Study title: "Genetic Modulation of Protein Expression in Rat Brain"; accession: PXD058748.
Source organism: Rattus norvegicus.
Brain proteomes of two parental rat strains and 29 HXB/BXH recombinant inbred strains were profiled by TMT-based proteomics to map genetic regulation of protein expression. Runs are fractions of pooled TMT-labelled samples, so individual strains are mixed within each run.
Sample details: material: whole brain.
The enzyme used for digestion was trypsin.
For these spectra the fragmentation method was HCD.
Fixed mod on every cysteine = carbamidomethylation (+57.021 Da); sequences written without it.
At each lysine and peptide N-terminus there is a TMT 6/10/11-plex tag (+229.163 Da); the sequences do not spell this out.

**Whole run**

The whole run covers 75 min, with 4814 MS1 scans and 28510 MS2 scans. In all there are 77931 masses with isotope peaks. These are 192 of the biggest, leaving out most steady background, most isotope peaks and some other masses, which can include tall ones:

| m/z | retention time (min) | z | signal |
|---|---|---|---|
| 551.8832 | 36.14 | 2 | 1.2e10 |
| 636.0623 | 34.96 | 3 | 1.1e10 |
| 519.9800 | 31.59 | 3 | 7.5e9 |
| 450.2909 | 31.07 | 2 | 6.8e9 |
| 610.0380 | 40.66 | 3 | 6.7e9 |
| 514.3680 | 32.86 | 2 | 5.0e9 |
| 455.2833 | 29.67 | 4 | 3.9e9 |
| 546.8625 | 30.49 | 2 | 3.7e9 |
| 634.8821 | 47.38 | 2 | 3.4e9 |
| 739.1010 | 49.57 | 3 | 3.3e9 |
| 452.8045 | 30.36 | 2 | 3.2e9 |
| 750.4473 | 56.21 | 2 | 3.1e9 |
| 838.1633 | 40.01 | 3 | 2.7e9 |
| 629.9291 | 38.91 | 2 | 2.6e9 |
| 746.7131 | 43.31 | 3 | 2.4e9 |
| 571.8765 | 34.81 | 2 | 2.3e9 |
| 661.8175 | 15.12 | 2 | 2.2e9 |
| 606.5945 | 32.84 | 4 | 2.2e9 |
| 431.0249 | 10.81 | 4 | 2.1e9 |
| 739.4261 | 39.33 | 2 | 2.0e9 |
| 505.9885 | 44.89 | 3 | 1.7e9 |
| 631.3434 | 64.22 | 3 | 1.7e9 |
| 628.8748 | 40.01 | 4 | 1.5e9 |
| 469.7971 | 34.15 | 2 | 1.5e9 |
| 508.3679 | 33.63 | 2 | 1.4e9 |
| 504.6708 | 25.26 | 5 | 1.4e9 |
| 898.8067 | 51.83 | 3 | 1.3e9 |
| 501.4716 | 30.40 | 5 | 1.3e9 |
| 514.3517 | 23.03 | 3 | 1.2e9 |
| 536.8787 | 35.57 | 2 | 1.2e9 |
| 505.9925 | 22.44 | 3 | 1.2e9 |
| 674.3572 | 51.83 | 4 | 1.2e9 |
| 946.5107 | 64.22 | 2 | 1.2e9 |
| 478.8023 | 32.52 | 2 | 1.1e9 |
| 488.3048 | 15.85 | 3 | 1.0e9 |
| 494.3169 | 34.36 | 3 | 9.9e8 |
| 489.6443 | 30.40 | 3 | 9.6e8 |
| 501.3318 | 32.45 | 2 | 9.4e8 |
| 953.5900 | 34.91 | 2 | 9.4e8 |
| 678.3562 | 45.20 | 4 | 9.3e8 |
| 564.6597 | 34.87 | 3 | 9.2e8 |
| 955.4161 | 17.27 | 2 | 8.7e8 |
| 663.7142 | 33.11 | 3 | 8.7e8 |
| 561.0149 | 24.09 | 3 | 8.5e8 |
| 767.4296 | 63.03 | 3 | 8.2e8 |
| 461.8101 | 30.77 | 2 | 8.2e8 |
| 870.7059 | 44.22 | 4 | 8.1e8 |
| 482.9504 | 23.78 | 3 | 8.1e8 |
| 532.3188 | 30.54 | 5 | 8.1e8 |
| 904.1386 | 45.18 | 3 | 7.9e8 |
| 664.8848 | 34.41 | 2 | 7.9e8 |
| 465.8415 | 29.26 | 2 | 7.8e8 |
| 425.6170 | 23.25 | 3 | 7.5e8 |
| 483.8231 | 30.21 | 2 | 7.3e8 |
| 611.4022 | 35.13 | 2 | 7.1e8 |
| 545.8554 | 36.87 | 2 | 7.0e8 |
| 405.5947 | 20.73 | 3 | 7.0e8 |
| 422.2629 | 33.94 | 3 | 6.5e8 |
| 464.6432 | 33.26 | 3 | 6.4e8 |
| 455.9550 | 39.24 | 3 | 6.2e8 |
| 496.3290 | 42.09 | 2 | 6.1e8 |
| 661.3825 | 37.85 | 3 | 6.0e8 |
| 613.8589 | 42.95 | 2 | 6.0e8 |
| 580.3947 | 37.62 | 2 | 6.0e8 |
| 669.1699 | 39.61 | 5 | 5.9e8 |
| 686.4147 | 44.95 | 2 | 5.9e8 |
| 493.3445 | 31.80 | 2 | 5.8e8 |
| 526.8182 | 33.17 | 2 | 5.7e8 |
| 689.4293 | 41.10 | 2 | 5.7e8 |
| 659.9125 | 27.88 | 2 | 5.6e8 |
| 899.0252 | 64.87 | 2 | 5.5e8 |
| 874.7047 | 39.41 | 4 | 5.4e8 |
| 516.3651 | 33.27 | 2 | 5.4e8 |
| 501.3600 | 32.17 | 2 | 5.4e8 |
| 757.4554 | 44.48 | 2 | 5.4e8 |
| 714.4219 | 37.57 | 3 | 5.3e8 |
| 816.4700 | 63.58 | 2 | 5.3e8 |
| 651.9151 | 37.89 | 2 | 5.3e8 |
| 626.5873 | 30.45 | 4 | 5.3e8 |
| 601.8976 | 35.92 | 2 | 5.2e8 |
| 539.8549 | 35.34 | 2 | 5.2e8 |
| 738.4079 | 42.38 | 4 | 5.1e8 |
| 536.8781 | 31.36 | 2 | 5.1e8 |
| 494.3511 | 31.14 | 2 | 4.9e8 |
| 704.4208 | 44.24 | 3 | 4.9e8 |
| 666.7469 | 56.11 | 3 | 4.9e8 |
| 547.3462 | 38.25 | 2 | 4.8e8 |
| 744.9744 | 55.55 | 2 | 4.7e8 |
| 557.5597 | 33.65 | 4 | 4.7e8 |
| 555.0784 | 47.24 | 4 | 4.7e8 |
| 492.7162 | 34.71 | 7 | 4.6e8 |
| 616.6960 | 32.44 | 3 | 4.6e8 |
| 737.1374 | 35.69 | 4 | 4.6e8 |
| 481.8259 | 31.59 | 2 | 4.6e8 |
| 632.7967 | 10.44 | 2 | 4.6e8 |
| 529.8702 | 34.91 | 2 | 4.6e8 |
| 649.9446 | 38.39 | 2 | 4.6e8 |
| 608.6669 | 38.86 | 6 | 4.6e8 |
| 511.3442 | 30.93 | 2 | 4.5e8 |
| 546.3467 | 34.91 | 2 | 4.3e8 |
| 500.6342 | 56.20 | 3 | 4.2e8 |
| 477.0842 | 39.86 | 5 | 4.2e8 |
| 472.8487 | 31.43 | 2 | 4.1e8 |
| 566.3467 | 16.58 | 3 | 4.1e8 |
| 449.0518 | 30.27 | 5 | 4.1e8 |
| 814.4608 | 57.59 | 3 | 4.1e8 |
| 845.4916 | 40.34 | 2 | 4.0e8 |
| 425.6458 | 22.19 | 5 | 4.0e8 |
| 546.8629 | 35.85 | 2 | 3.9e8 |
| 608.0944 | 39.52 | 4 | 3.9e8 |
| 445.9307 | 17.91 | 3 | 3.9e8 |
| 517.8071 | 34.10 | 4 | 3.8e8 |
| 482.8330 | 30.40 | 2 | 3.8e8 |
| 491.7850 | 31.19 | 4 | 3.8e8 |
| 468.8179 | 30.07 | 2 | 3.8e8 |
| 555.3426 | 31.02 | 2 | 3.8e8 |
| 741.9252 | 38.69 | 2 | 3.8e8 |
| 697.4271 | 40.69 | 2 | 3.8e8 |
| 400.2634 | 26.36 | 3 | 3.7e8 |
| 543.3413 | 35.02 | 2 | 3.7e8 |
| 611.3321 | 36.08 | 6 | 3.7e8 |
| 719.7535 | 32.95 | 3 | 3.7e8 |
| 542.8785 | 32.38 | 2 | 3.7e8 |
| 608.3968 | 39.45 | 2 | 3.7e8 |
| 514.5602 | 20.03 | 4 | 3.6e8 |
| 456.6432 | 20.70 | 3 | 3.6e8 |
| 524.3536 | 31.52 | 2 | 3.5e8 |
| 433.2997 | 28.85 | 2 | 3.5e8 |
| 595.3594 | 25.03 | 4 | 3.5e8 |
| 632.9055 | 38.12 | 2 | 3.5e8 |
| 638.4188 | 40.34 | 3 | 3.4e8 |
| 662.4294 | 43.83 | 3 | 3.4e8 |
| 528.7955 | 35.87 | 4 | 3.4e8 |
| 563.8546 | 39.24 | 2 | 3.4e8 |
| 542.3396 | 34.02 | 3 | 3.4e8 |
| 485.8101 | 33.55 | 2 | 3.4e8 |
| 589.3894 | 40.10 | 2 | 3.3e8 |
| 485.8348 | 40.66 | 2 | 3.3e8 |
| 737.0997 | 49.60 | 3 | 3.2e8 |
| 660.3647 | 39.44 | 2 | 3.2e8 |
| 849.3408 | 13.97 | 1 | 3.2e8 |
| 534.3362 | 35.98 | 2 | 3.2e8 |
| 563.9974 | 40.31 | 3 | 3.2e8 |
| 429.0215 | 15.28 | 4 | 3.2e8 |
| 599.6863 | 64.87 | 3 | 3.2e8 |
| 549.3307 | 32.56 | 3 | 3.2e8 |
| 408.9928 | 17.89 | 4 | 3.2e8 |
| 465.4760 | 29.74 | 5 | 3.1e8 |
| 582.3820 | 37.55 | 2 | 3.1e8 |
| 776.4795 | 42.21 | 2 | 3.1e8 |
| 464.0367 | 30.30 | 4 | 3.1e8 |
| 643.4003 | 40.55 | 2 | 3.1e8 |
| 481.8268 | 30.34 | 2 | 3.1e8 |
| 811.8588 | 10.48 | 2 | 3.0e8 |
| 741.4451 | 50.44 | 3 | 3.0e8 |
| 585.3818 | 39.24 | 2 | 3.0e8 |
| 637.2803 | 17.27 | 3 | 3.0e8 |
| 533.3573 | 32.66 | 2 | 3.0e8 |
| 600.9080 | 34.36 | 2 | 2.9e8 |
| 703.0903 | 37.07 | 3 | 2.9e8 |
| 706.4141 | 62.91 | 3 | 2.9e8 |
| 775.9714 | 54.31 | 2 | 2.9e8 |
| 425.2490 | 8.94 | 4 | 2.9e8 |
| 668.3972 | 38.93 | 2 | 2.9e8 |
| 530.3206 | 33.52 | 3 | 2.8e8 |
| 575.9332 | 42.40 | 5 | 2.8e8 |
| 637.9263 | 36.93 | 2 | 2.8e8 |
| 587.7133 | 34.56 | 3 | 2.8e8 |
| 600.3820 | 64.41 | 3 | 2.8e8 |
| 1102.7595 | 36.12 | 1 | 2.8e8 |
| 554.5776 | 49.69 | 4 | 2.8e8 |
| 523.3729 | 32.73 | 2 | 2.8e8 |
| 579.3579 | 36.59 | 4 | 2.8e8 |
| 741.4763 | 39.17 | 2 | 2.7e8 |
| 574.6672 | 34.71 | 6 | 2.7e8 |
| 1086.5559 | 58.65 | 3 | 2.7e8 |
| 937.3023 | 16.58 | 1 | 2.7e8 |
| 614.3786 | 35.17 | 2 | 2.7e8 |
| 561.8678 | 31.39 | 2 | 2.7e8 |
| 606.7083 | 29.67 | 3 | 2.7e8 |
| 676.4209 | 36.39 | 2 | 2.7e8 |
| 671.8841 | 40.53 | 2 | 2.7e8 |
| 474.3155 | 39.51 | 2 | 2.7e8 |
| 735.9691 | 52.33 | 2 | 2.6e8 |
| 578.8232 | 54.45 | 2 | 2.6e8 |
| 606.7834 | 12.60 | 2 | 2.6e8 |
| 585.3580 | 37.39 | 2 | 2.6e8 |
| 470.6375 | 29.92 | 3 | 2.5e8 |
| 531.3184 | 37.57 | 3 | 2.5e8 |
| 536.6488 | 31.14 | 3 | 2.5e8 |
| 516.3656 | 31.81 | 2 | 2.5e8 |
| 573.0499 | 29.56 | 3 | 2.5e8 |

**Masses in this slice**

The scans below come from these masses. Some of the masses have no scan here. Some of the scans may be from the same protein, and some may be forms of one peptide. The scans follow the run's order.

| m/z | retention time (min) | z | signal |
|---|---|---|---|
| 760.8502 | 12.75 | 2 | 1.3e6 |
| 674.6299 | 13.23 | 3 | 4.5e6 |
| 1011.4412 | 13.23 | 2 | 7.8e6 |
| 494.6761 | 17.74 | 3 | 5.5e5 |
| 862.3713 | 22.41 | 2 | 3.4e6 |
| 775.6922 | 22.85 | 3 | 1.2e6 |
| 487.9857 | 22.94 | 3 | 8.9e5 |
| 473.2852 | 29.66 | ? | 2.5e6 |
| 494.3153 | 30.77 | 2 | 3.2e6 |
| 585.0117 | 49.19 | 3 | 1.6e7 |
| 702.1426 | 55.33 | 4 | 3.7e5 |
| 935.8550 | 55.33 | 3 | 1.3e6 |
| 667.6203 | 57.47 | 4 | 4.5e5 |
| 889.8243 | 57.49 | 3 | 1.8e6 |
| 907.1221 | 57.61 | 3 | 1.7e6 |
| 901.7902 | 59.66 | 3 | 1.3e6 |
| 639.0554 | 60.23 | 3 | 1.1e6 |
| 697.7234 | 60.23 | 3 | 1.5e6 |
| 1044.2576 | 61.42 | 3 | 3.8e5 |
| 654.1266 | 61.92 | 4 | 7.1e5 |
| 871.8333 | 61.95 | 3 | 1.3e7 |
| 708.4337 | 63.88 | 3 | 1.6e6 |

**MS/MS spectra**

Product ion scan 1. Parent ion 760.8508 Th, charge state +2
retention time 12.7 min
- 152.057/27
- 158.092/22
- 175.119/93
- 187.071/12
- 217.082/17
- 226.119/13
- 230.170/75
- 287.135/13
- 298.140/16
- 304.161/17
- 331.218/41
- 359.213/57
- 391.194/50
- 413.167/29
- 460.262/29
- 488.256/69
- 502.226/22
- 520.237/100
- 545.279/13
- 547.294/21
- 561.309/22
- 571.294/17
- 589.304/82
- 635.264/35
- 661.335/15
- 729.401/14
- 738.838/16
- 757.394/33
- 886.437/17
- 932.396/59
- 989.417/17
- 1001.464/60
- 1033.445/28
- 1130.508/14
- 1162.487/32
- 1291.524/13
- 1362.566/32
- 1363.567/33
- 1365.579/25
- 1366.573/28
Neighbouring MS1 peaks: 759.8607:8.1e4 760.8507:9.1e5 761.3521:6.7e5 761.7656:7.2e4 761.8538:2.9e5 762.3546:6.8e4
Best hit: EETPAEDESER
Probability correct: 0.99
Source protein: AT-rich interactive domain-containing protein 4B (Arid4b, Q9JKB5)
Assignments: 175.119 [y1] | 304.161 [y2] | 391.194 [y3] | 520.237 [y4] | 635.264 [y5] | 932.396 [y8] | 1033.445 [y9] | 1162.487 [y10] | 359.213 [b1] | 488.256 [b2] | 589.304 [b3] | 757.394 [b5] | 886.437 [b6] | 1001.464 [b7] | 1130.508 [b8] | 158.092 [y1-NH3] | 287.135 [y2-NH3] | 502.226 [y4-H2O] | 571.294 [b3-H2O] | 331.218 [a1] | 460.262 [a2] | 561.309 [a3] | 729.401 [a5] | 217.082 [int ES] | 298.140 [int PAE] | 413.167 [int PAED] | 230.170 [whole tag]

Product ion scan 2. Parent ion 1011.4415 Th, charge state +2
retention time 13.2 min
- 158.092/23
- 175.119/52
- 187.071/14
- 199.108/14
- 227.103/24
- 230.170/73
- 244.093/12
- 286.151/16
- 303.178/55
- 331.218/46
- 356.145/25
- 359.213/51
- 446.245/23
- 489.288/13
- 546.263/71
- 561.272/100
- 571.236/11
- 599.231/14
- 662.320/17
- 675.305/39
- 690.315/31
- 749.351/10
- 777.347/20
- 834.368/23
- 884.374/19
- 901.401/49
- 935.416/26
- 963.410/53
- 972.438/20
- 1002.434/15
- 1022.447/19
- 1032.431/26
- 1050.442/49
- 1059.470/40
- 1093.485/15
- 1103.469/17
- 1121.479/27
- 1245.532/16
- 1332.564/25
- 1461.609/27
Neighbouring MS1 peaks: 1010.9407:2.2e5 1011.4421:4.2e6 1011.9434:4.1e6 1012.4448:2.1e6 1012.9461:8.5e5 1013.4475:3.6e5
Best hit: ESDESGESAPEEGGEGAR
Probability correct: 0.99
Source protein: Autophagy-related protein 9A (Atg9a, Q5FWU3)
Assignments: 175.119 [y1] | 303.178 [y3] | 546.263 [y6] | 675.305 [y7] | 901.401 [y9] | 972.438 [y10] | 1059.470 [y11] | 1245.532 [y13] | 1332.564 [y14] | 1461.609 [y15] | 359.213 [b1] | 446.245 [b2] | 561.272 [b3] | 690.315 [b4] | 777.347 [b5] | 834.368 [b6] | 963.410 [b7] | 1050.442 [b8] | 1121.479 [b9] | 158.092 [y1-NH3] | 286.151 [y3-NH3] | 884.374 [y9-NH3] | 1032.431 [b8-H2O] | 1103.469 [b9-H2O] | 331.218 [a1] | 662.320 [a4] | 749.351 [a5] | 935.416 [a7] | 1022.447 [a8] | 1093.485 [a9] | 1002.434 [p-H2O^2] | 187.071 [int GE] | 199.108 [int PE-CO] | 227.103 [int PE] | 244.093 [int EGG] | 356.145 [int PEE] | 599.231 [int PEEGGE] | 230.170 [whole tag]

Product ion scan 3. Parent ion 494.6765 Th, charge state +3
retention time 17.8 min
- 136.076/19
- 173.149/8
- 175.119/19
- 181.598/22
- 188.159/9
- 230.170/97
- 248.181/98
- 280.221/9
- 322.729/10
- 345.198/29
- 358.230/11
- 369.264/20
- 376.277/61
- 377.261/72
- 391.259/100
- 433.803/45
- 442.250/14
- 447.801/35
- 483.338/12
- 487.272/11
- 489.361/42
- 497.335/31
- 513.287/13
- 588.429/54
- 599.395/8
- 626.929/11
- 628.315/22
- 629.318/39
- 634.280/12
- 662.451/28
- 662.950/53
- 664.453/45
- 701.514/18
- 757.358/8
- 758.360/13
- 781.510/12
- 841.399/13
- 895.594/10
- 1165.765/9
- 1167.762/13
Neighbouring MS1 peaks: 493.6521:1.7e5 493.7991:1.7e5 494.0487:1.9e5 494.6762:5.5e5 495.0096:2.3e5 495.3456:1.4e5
Best hit: KGHIVIK
Probability correct: 0.98
Source protein: Rap guanine nucleotide exchange factor 2 (Rapgef2, F1M386)
Assignments: 376.277 [y1] | 489.361 [y2] | 588.429 [y3] | 701.514 [y4] | 895.594 [y6] | 322.729 [b2^2] | 781.510 [b3] | 391.259 [b3^2] | 447.801 [b4^2] | 497.335 [b5^2] | 230.170 [whole tag]

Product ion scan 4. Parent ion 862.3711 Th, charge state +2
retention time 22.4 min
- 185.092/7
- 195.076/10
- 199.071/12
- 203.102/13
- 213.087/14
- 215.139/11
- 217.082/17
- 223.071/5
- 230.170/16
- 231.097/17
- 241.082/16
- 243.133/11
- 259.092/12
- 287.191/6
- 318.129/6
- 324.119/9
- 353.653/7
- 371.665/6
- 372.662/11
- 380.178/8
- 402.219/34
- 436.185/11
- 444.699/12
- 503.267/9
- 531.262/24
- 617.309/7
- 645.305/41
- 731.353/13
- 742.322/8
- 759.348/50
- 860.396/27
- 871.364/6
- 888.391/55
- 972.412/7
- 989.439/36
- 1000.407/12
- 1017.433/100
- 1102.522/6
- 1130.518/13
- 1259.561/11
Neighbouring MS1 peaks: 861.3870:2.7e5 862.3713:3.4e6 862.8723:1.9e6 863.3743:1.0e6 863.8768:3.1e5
Best hit: GDENNEELEETES
Probability correct: 0.99
Source protein: Roundabout homolog 1 (Robo1, O55005)
Assignments: 287.191 [b1] | 402.219 [b2] | 531.262 [b3] | 645.305 [b4] | 759.348 [b5] | 888.391 [b6] | 1017.433 [b7] | 1130.518 [b8] | 1259.561 [b9] | 217.082 [y2-H2O] | 318.129 [y3-H2O] | 742.322 [b5-NH3] | 871.364 [b6-NH3] | 1000.407 [b7-NH3] | 503.267 [a3] | 617.309 [a4] | 731.353 [a5] | 860.396 [a6] | 989.439 [a7] | 1102.522 [a8] | 203.102 [int ET-CO] | 213.087 [int ET-H2O] | 215.139 [int EL-CO] | 231.097 [int ET] | 241.082 [int EE-H2O] | 243.133 [int EL] | 259.092 [int EE] | 230.170 [whole tag]

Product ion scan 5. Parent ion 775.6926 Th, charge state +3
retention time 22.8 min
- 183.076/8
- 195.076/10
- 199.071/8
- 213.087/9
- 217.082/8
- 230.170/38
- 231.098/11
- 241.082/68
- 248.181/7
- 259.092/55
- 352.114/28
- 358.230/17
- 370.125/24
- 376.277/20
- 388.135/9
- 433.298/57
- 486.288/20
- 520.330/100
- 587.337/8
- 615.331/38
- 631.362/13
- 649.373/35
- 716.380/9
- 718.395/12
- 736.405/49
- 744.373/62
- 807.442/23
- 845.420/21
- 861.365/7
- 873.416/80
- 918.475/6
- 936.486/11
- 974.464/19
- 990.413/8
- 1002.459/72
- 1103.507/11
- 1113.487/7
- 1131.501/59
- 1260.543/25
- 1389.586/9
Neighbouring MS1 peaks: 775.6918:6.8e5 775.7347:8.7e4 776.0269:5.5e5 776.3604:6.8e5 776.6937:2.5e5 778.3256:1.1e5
Best hit: QQEEEEEEEEASESGK
Probability correct: 0.99
Source protein: Pre-mRNA-splicing factor ATP-dependent RNA helicase DHX16 (Dhx16, A0A9K3Y7B8)
Assignments: 376.277 [y1] | 433.298 [y2] | 520.330 [y3] | 649.373 [y4] | 736.405 [y5] | 807.442 [y6] | 936.486 [y7] | 358.230 [b1] | 486.288 [b2] | 615.331 [b3] | 744.373 [b4] | 873.416 [b5] | 1002.459 [b6] | 1131.501 [b7] | 1260.543 [b8] | 1389.586 [b9] | 631.362 [y4-H2O] | 718.395 [y5-H2O] | 918.475 [y7-H2O] | 1113.487 [b7-H2O] | 587.337 [a3] | 716.380 [a4] | 845.420 [a5] | 974.464 [a6] | 1103.507 [a7] | 199.071 [int SE-H2O] | 217.082 [int SE] | 231.098 [int EE-CO] | 241.082 [int EE-H2O] | 259.092 [int EE] | 370.125 [int EEE-H2O] | 388.135 [int EEE] | 230.170 [whole tag]

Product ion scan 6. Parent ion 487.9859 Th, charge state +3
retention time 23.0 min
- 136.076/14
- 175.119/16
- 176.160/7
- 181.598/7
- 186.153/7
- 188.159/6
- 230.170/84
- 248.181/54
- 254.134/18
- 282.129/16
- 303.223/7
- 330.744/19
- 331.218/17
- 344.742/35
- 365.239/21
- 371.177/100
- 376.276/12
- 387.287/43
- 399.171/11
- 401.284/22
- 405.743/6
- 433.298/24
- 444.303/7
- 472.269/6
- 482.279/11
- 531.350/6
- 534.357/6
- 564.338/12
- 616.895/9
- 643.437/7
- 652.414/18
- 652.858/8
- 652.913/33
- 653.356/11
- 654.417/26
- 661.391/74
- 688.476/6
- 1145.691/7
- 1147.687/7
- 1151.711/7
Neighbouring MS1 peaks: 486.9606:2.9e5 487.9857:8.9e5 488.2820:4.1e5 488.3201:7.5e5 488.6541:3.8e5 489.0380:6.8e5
Best hit: TKIPMGK
Probability correct: 0.99
Source protein: Lipoyl synthase, mitochondrial (Lias, Q5XIH4)
Assignments: 376.276 [y1] | 433.298 [y2] | 564.338 [y3] | 661.391 [y4] | 331.218 [b1] | 688.476 [b2] | 344.742 [b2^2] | 401.284 [b3^2] | 303.223 [a1] | 230.170 [whole tag]

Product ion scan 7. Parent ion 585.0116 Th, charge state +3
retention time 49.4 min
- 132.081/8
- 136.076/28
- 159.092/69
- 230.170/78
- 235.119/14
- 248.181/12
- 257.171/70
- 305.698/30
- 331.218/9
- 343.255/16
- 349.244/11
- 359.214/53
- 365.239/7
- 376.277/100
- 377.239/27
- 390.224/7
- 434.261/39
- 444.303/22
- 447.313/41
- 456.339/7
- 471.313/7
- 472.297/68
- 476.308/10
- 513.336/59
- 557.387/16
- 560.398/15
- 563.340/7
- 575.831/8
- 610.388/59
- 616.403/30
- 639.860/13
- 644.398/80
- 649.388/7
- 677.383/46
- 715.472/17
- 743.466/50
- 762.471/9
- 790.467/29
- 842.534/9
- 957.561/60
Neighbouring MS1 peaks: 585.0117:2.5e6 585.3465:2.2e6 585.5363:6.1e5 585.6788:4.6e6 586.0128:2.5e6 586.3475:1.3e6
Best hit: FGPLVVDWPHK
Probability correct: 0.99
Source protein: Cytoplasmic polyadenylation element binding protein 2 (Cpeb2, A0ABK0LST5)
Assignments: 376.277 [y1] | 513.336 [y2] | 257.171 [y2^2] | 610.388 [y3] | 305.698 [y3^2] | 377.239 [b1] | 434.261 [b2] | 644.398 [b4] | 743.466 [b5] | 842.534 [b6] | 957.561 [b7] | 390.224 [y4-NH3^2] | 349.244 [a1] | 616.403 [a4] | 715.472 [a5] | 235.119 [int PH] | 159.092 [Imm-W] | 230.170 [whole tag]

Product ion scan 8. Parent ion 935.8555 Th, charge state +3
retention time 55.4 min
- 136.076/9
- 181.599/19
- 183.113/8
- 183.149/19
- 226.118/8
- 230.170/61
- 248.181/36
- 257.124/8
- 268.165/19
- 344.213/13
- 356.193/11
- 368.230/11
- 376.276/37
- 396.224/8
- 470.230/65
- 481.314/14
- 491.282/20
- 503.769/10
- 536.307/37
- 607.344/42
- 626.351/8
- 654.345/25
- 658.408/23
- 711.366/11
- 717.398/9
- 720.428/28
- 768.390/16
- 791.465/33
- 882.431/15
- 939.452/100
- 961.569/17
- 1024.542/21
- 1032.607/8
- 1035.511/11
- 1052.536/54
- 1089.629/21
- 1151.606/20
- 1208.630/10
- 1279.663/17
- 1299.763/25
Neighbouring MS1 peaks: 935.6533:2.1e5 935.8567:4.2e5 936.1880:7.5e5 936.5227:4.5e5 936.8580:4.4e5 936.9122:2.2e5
Best hit: NFYGGNGIVGAQVPLGAGIALACK
Probability correct: 0.99
Source protein: Pyruvate dehydrogenase E1 component subunit alpha, somatic form, mitochondrial (Pdha1, P26284)
Assignments: 376.276 [y1] | 536.307 [y2] | 607.344 [y3] | 720.428 [y4] | 791.465 [y5] | 961.569 [y7] | 1032.607 [y8] | 1089.629 [y9] | 1299.763 [y11] | 344.213 [b1] | 491.282 [b2] | 654.345 [b3] | 711.366 [b4] | 768.390 [b5] | 882.431 [b6] | 939.452 [b7] | 1052.536 [b8] | 1151.606 [b9] | 1208.630 [b10] | 1279.663 [b11] | 1035.511 [b8-NH3] | 626.351 [a3] | 1024.542 [a8] | 257.124 [int GAQ] | 268.165 [int PLG] | 356.193 [int VGAQ] | 396.224 [int AQVP] | 136.076 [Imm-Y] | 230.170 [whole tag]

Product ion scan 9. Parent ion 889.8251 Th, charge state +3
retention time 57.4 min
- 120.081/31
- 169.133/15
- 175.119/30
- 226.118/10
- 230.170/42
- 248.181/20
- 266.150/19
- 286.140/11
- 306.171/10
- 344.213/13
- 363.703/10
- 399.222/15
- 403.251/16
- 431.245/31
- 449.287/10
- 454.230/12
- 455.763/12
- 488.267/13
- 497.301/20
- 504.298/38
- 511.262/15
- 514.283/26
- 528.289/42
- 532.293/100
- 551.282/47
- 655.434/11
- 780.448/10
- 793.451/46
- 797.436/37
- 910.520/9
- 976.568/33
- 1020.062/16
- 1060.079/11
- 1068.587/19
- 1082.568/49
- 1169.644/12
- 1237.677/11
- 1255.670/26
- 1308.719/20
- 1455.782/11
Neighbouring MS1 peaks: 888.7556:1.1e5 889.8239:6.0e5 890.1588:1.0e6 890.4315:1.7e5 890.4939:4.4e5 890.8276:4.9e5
Best hit: GGSTPPALGDLFAGGFPVLRPAGQR
Probability correct: 0.90
Source protein: WAS/WASL-interacting protein family member 3 (Wipf3, Q9Z0G8)
Assignments: 175.119 [y1] | 528.289 [y5] | 497.301 [y9^2] | 793.451 [y15^2] | 1020.062 [y20^2] | 1068.587 [y21^2] | 344.213 [b2] | 431.245 [b3] | 532.293 [b4] | 797.436 [b7] | 910.520 [b8] | 1082.568 [b10] | 511.262 [y5-NH3] | 780.448 [y7-NH3] | 976.568 [y9-NH3] | 1237.677 [y12-NH3] | 1308.719 [y13-NH3] | 1455.782 [y14-NH3] | 1060.079 [y21-NH3^2] | 514.283 [b4-H2O] | 403.251 [a3] | 504.298 [a4] | 226.118 [int PAG] | 266.150 [int PPA] | 286.140 [int STP] | 399.222 [int LGDL] | 454.230 [int PALGD] | 551.282 [int PPALGD] | 120.081 [Imm-F] | 230.170 [whole tag]

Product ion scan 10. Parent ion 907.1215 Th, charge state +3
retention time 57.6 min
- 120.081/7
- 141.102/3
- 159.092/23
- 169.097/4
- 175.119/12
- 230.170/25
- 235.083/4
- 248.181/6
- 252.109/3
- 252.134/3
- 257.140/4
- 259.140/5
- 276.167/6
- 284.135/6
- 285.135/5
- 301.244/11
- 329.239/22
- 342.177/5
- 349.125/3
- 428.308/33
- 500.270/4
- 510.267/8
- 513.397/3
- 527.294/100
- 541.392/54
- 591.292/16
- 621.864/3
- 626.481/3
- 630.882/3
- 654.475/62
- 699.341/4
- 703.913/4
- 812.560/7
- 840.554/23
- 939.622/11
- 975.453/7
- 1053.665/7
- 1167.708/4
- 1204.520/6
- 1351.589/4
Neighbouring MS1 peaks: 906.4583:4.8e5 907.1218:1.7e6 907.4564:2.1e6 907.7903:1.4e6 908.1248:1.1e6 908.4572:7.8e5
Best hit: VVLLWVNNHFNDFEGDPAM[Oxidation]TR
Probability correct: 0.99
Source protein: Rap guanine nucleotide exchange factor 2 (Rapgef2, F1M386)
Assignments: 175.119 [y1] | 276.167 [y2] | 591.292 [y5] | 329.239 [b1] | 428.308 [b2] | 541.392 [b3] | 654.475 [b4] | 840.554 [b5] | 939.622 [b6] | 1053.665 [b7] | 1167.708 [b8] | 259.140 [y2-NH3] | 527.294 [y5-CH4SO] | 699.341 [y7-CH4SO] | 975.453 [y9-CH4SO] | 1204.520 [y11-CH4SO] | 1351.589 [y12-CH4SO] | 301.244 [a1] | 513.397 [a3] | 626.481 [a4] | 812.560 [a5] | 141.102 [int PA-CO] | 169.097 [int PA] | 252.109 [int NH] | 257.140 [int HF-CO] | 285.135 [int HF] | 120.081 [Imm-F] | 159.092 [Imm-W] | 230.170 [whole tag]

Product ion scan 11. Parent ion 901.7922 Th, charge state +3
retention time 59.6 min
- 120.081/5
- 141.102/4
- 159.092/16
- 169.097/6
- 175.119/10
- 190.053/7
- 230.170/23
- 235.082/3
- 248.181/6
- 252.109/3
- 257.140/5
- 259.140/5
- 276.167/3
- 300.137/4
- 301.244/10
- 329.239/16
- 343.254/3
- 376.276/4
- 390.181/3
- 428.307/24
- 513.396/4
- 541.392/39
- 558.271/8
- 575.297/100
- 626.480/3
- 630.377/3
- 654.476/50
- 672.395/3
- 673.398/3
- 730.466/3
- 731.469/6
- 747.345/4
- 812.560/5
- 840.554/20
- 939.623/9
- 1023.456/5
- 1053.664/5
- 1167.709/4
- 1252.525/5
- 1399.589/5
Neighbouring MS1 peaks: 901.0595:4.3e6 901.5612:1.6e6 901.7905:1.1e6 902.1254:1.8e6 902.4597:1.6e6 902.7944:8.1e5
Against scan 10, the neutral mass is about 15.99 Da lighter. Recurring here: that scan's b3, b4, b5, b6, b7, b8, y1 and y2. Shifted by that mass: scan 10's y5 to 575.297.
Best hit: VVLLWVNNHFNDFEGDPAMTR
Probability correct: 0.99
Source protein: Rap guanine nucleotide exchange factor 2 (Rapgef2, F1M386)
Assignments: 175.119 [y1] | 276.167 [y2] | 575.297 [y5] | 747.345 [y7] | 1023.456 [y9] | 1252.525 [y11] | 1399.589 [y12] | 329.239 [b1] | 428.307 [b2] | 541.392 [b3] | 654.476 [b4] | 840.554 [b5] | 939.623 [b6] | 1053.664 [b7] | 1167.709 [b8] | 259.140 [y2-NH3] | 390.181 [y3-NH3] | 558.271 [y5-NH3] | 301.244 [a1] | 513.396 [a3] | 626.480 [a4] | 812.560 [a5] | 141.102 [int PA-CO] | 169.097 [int PA] | 252.109 [int NH] | 300.137 [int PAM] | 120.081 [Imm-F] | 159.092 [Imm-W] | 230.170 [whole tag]

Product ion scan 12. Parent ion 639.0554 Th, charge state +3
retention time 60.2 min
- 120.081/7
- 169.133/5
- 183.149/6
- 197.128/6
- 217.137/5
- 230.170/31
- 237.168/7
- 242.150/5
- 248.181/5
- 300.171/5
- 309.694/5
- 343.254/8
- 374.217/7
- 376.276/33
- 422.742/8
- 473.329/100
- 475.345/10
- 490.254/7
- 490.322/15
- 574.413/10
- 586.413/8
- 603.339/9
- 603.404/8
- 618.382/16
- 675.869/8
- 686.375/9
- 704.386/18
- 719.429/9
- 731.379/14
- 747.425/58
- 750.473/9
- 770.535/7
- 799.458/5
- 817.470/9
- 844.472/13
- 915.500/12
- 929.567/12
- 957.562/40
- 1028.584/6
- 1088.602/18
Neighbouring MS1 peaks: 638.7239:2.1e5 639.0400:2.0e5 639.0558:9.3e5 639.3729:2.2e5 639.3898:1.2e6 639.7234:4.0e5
Best hit: LFQEPLMLQIPK
Probability correct: 0.99
Source protein: Procathepsin L (Ctsl, P07154)
Assignments: 376.276 [y1] | 473.329 [y2] | 237.168 [y2^2] | 586.413 [y3] | 343.254 [b1] | 490.322 [b2] | 618.382 [b3] | 747.425 [b4] | 844.472 [b5] | 957.562 [b6] | 1088.602 [b7] | 719.429 [a4] | 929.567 [a6] | 242.150 [int LQ] | 120.081 [Imm-F] | 230.170 [whole tag]

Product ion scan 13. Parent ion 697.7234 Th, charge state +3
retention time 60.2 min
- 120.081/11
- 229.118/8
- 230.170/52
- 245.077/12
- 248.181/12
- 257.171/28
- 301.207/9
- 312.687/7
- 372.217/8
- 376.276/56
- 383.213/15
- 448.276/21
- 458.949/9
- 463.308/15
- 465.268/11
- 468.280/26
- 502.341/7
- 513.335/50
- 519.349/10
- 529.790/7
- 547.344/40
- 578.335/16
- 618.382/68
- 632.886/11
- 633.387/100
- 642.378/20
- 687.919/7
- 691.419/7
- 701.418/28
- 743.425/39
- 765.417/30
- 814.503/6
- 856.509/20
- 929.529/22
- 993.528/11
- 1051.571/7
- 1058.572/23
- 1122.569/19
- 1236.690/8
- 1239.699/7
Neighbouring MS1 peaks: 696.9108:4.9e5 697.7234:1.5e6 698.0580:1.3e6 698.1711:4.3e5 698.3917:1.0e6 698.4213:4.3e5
Best hit: AFVAM[Oxidation]LDELLTEHK
Probability correct: 0.99
Source protein: Cytochrome P450 2D4 (Cyp2d4, Q64680)
Assignments: 376.276 [y1] | 513.335 [y2] | 257.171 [y2^2] | 642.378 [y3] | 743.425 [y4] | 372.217 [y4^2] | 856.509 [y5] | 301.207 [b1] | 448.276 [b2] | 547.344 [b3] | 618.382 [b4] | 765.417 [b5] | 993.528 [b7] | 1122.569 [b8] | 312.687 [y3-H2O^2] | 701.418 [b5-CH4SO] | 814.503 [b6-CH4SO] | 929.529 [b7-CH4SO] | 1058.572 [b8-CH4SO] | 519.349 [a3] | 229.118 [int LD] | 245.077 [int DE] | 120.081 [Imm-F] | 230.170 [whole tag]

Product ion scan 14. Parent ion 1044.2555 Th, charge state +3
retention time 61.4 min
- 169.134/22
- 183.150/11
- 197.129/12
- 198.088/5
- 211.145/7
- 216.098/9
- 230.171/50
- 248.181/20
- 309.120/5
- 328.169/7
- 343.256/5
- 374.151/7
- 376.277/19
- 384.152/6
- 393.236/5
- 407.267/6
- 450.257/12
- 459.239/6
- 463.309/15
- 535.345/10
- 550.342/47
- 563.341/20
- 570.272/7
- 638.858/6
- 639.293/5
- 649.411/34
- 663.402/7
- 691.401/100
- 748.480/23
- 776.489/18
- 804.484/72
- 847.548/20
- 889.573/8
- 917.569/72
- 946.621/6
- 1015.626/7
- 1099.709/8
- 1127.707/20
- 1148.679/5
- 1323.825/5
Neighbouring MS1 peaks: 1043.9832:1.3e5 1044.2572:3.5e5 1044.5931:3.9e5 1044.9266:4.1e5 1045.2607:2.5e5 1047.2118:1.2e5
Best hit: YGIQILPLPVMGGQSQASDVVVVSSK
Probability correct: 0.99
Source protein: Protein OS-9 (Os9, Q5RKH6)
Assignments: 376.277 [y1] | 463.309 [y2] | 550.342 [y3] | 649.411 [y4] | 748.480 [y5] | 847.548 [y6] | 946.621 [y7] | 1148.679 [y9] | 393.236 [b1] | 450.257 [b2] | 563.341 [b3] | 691.401 [b4] | 804.484 [b5] | 917.569 [b6] | 1127.707 [b8] | 1323.825 [b10] | 535.345 [a3] | 663.402 [a4] | 776.489 [a5] | 889.573 [a6] | 1099.709 [a8] | 169.134 [int PV-CO] | 183.150 [int LP-CO] | 197.129 [int PV] | 198.088 [int QS-H2O] | 211.145 [int LP] | 216.098 [int QS] | 328.169 [int PVM] | 374.151 [int MGGQ] | 407.267 [int PLPV] | 570.272 [int PVMGGQ] | 230.171 [whole tag]

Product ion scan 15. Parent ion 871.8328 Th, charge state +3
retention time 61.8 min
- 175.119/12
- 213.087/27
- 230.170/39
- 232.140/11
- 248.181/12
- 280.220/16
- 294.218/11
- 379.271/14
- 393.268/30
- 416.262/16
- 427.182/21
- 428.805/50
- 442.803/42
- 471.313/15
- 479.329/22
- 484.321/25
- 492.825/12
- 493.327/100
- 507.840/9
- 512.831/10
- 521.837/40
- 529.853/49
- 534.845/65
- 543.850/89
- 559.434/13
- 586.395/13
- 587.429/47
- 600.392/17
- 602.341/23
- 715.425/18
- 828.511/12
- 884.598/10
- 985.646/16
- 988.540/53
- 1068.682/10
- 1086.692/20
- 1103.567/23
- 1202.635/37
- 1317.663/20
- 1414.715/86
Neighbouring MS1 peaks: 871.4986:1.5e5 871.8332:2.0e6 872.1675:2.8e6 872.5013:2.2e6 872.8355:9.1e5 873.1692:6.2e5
Best hit: KPTVTTIPDVDCLLWAIGR
Probability correct: 0.99
Source protein: Glutathione reductase (Gsr, A0A8I6A0A3)
Assignments: 175.119 [y1] | 232.140 [y2] | 416.262 [y4] | 602.341 [y5] | 715.425 [y6] | 828.511 [y7] | 988.540 [y8] | 1103.567 [y9] | 1202.635 [y10] | 1317.663 [y11] | 1414.715 [y12] | 587.429 [b1] | 294.218 [b1^2] | 393.268 [b3^2] | 884.598 [b4] | 442.803 [b4^2] | 985.646 [b5] | 493.327 [b5^2] | 1086.692 [b6] | 543.850 [b6^2] | 600.392 [b7^2] | 484.321 [b5-H2O^2] | 1068.682 [b6-H2O] | 534.845 [b6-H2O^2] | 559.434 [a1] | 213.087 [int PD] | 427.182 [int PDVD] | 230.170 [whole tag]

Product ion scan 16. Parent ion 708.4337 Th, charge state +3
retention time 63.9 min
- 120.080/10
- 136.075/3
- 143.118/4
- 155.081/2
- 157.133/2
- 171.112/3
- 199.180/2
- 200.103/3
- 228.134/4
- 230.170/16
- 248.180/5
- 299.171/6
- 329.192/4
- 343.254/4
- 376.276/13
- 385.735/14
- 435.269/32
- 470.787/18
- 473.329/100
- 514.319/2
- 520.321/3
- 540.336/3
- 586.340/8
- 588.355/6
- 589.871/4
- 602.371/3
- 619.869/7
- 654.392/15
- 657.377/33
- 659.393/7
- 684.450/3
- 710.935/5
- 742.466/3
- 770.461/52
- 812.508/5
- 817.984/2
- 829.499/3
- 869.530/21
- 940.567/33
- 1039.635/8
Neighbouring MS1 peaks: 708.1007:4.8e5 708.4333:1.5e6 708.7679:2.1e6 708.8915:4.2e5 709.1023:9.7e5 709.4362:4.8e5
Best hit: INEAIVAVQAIIADPK
Probability correct: 0.99
Source protein: RNA transcription, translation and transport factor protein (Rtraf, Q6QI16)
Assignments: 376.276 [y1] | 473.329 [y2] | 588.355 [y3] | 659.393 [y4] | 343.254 [b1] | 586.340 [b3] | 657.377 [b4] | 770.461 [b5] | 869.530 [b6] | 940.567 [b7] | 1039.635 [b8] | 742.466 [a5] | 143.118 [int VA-CO] | 171.112 [int VA] | 200.103 [int QA] | 228.134 [int VQ] | 299.171 [int AVQ] | 230.170 [whole tag]

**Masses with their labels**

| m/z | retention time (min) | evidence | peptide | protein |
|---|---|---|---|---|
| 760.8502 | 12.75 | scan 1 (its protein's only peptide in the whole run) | EETPAEDESER | Arid4b (rests on one peptide) |
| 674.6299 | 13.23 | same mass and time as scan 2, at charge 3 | ESDESGESAPEEGGEGAR | Atg9a |
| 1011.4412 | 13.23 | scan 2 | ESDESGESAPEEGGEGAR | Atg9a |
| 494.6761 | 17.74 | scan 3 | KGHIVIK | Rapgef2 |
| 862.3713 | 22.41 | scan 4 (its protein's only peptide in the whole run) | GDENNEELEETES | Robo1 (rests on one peptide) |
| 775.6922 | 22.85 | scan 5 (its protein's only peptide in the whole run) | QQEEEEEEEEASESGK | Dhx16 (rests on one peptide) |
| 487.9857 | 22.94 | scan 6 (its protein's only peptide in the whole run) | TKIPMGK | Lias (rests on one peptide) |
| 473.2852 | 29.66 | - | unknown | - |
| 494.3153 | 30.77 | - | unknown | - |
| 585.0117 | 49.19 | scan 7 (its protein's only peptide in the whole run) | FGPLVVDWPHK | Cpeb2 (rests on one peptide) |
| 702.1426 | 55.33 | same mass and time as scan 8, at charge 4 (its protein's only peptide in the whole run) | NFYGGNGIVGAQVPLGAGIALACK | Pdha1 (rests on one peptide) |
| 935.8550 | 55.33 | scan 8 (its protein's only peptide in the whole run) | NFYGGNGIVGAQVPLGAGIALACK | Pdha1 (rests on one peptide) |
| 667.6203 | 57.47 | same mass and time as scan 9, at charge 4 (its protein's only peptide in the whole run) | GGSTPPALGDLFAGGFPVLRPAGQR | Wipf3 (rests on one peptide) |
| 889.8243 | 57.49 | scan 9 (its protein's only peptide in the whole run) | GGSTPPALGDLFAGGFPVLRPAGQR | Wipf3 (rests on one peptide) |
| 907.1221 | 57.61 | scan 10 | VVLLWVNNHFNDFEGDPAM[Oxidation]TR | Rapgef2 |
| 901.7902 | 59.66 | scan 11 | VVLLWVNNHFNDFEGDPAMTR | Rapgef2 |
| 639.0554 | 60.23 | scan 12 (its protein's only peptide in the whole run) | LFQEPLMLQIPK | Ctsl (rests on one peptide) |
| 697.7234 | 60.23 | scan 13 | AFVAM[Oxidation]LDELLTEHK | Cyp2d4 |
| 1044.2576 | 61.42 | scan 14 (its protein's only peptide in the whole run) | YGIQILPLPVMGGQSQASDVVVVSSK | Os9 (rests on one peptide) |
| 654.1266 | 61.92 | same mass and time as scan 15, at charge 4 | KPTVTTIPDVDCLLWAIGR | Gsr |
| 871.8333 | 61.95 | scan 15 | KPTVTTIPDVDCLLWAIGR | Gsr |
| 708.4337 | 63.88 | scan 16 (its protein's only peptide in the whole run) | INEAIVAVQAIIADPK | Rtraf (rests on one peptide) |

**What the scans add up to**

- Scans 3, 10 and 11: 2 peptides of Rap guanine nucleotide exchange factor 2 (Rapgef2, F1M386). These scans cover residues 267-273 and 332-352 of its 1496 residues.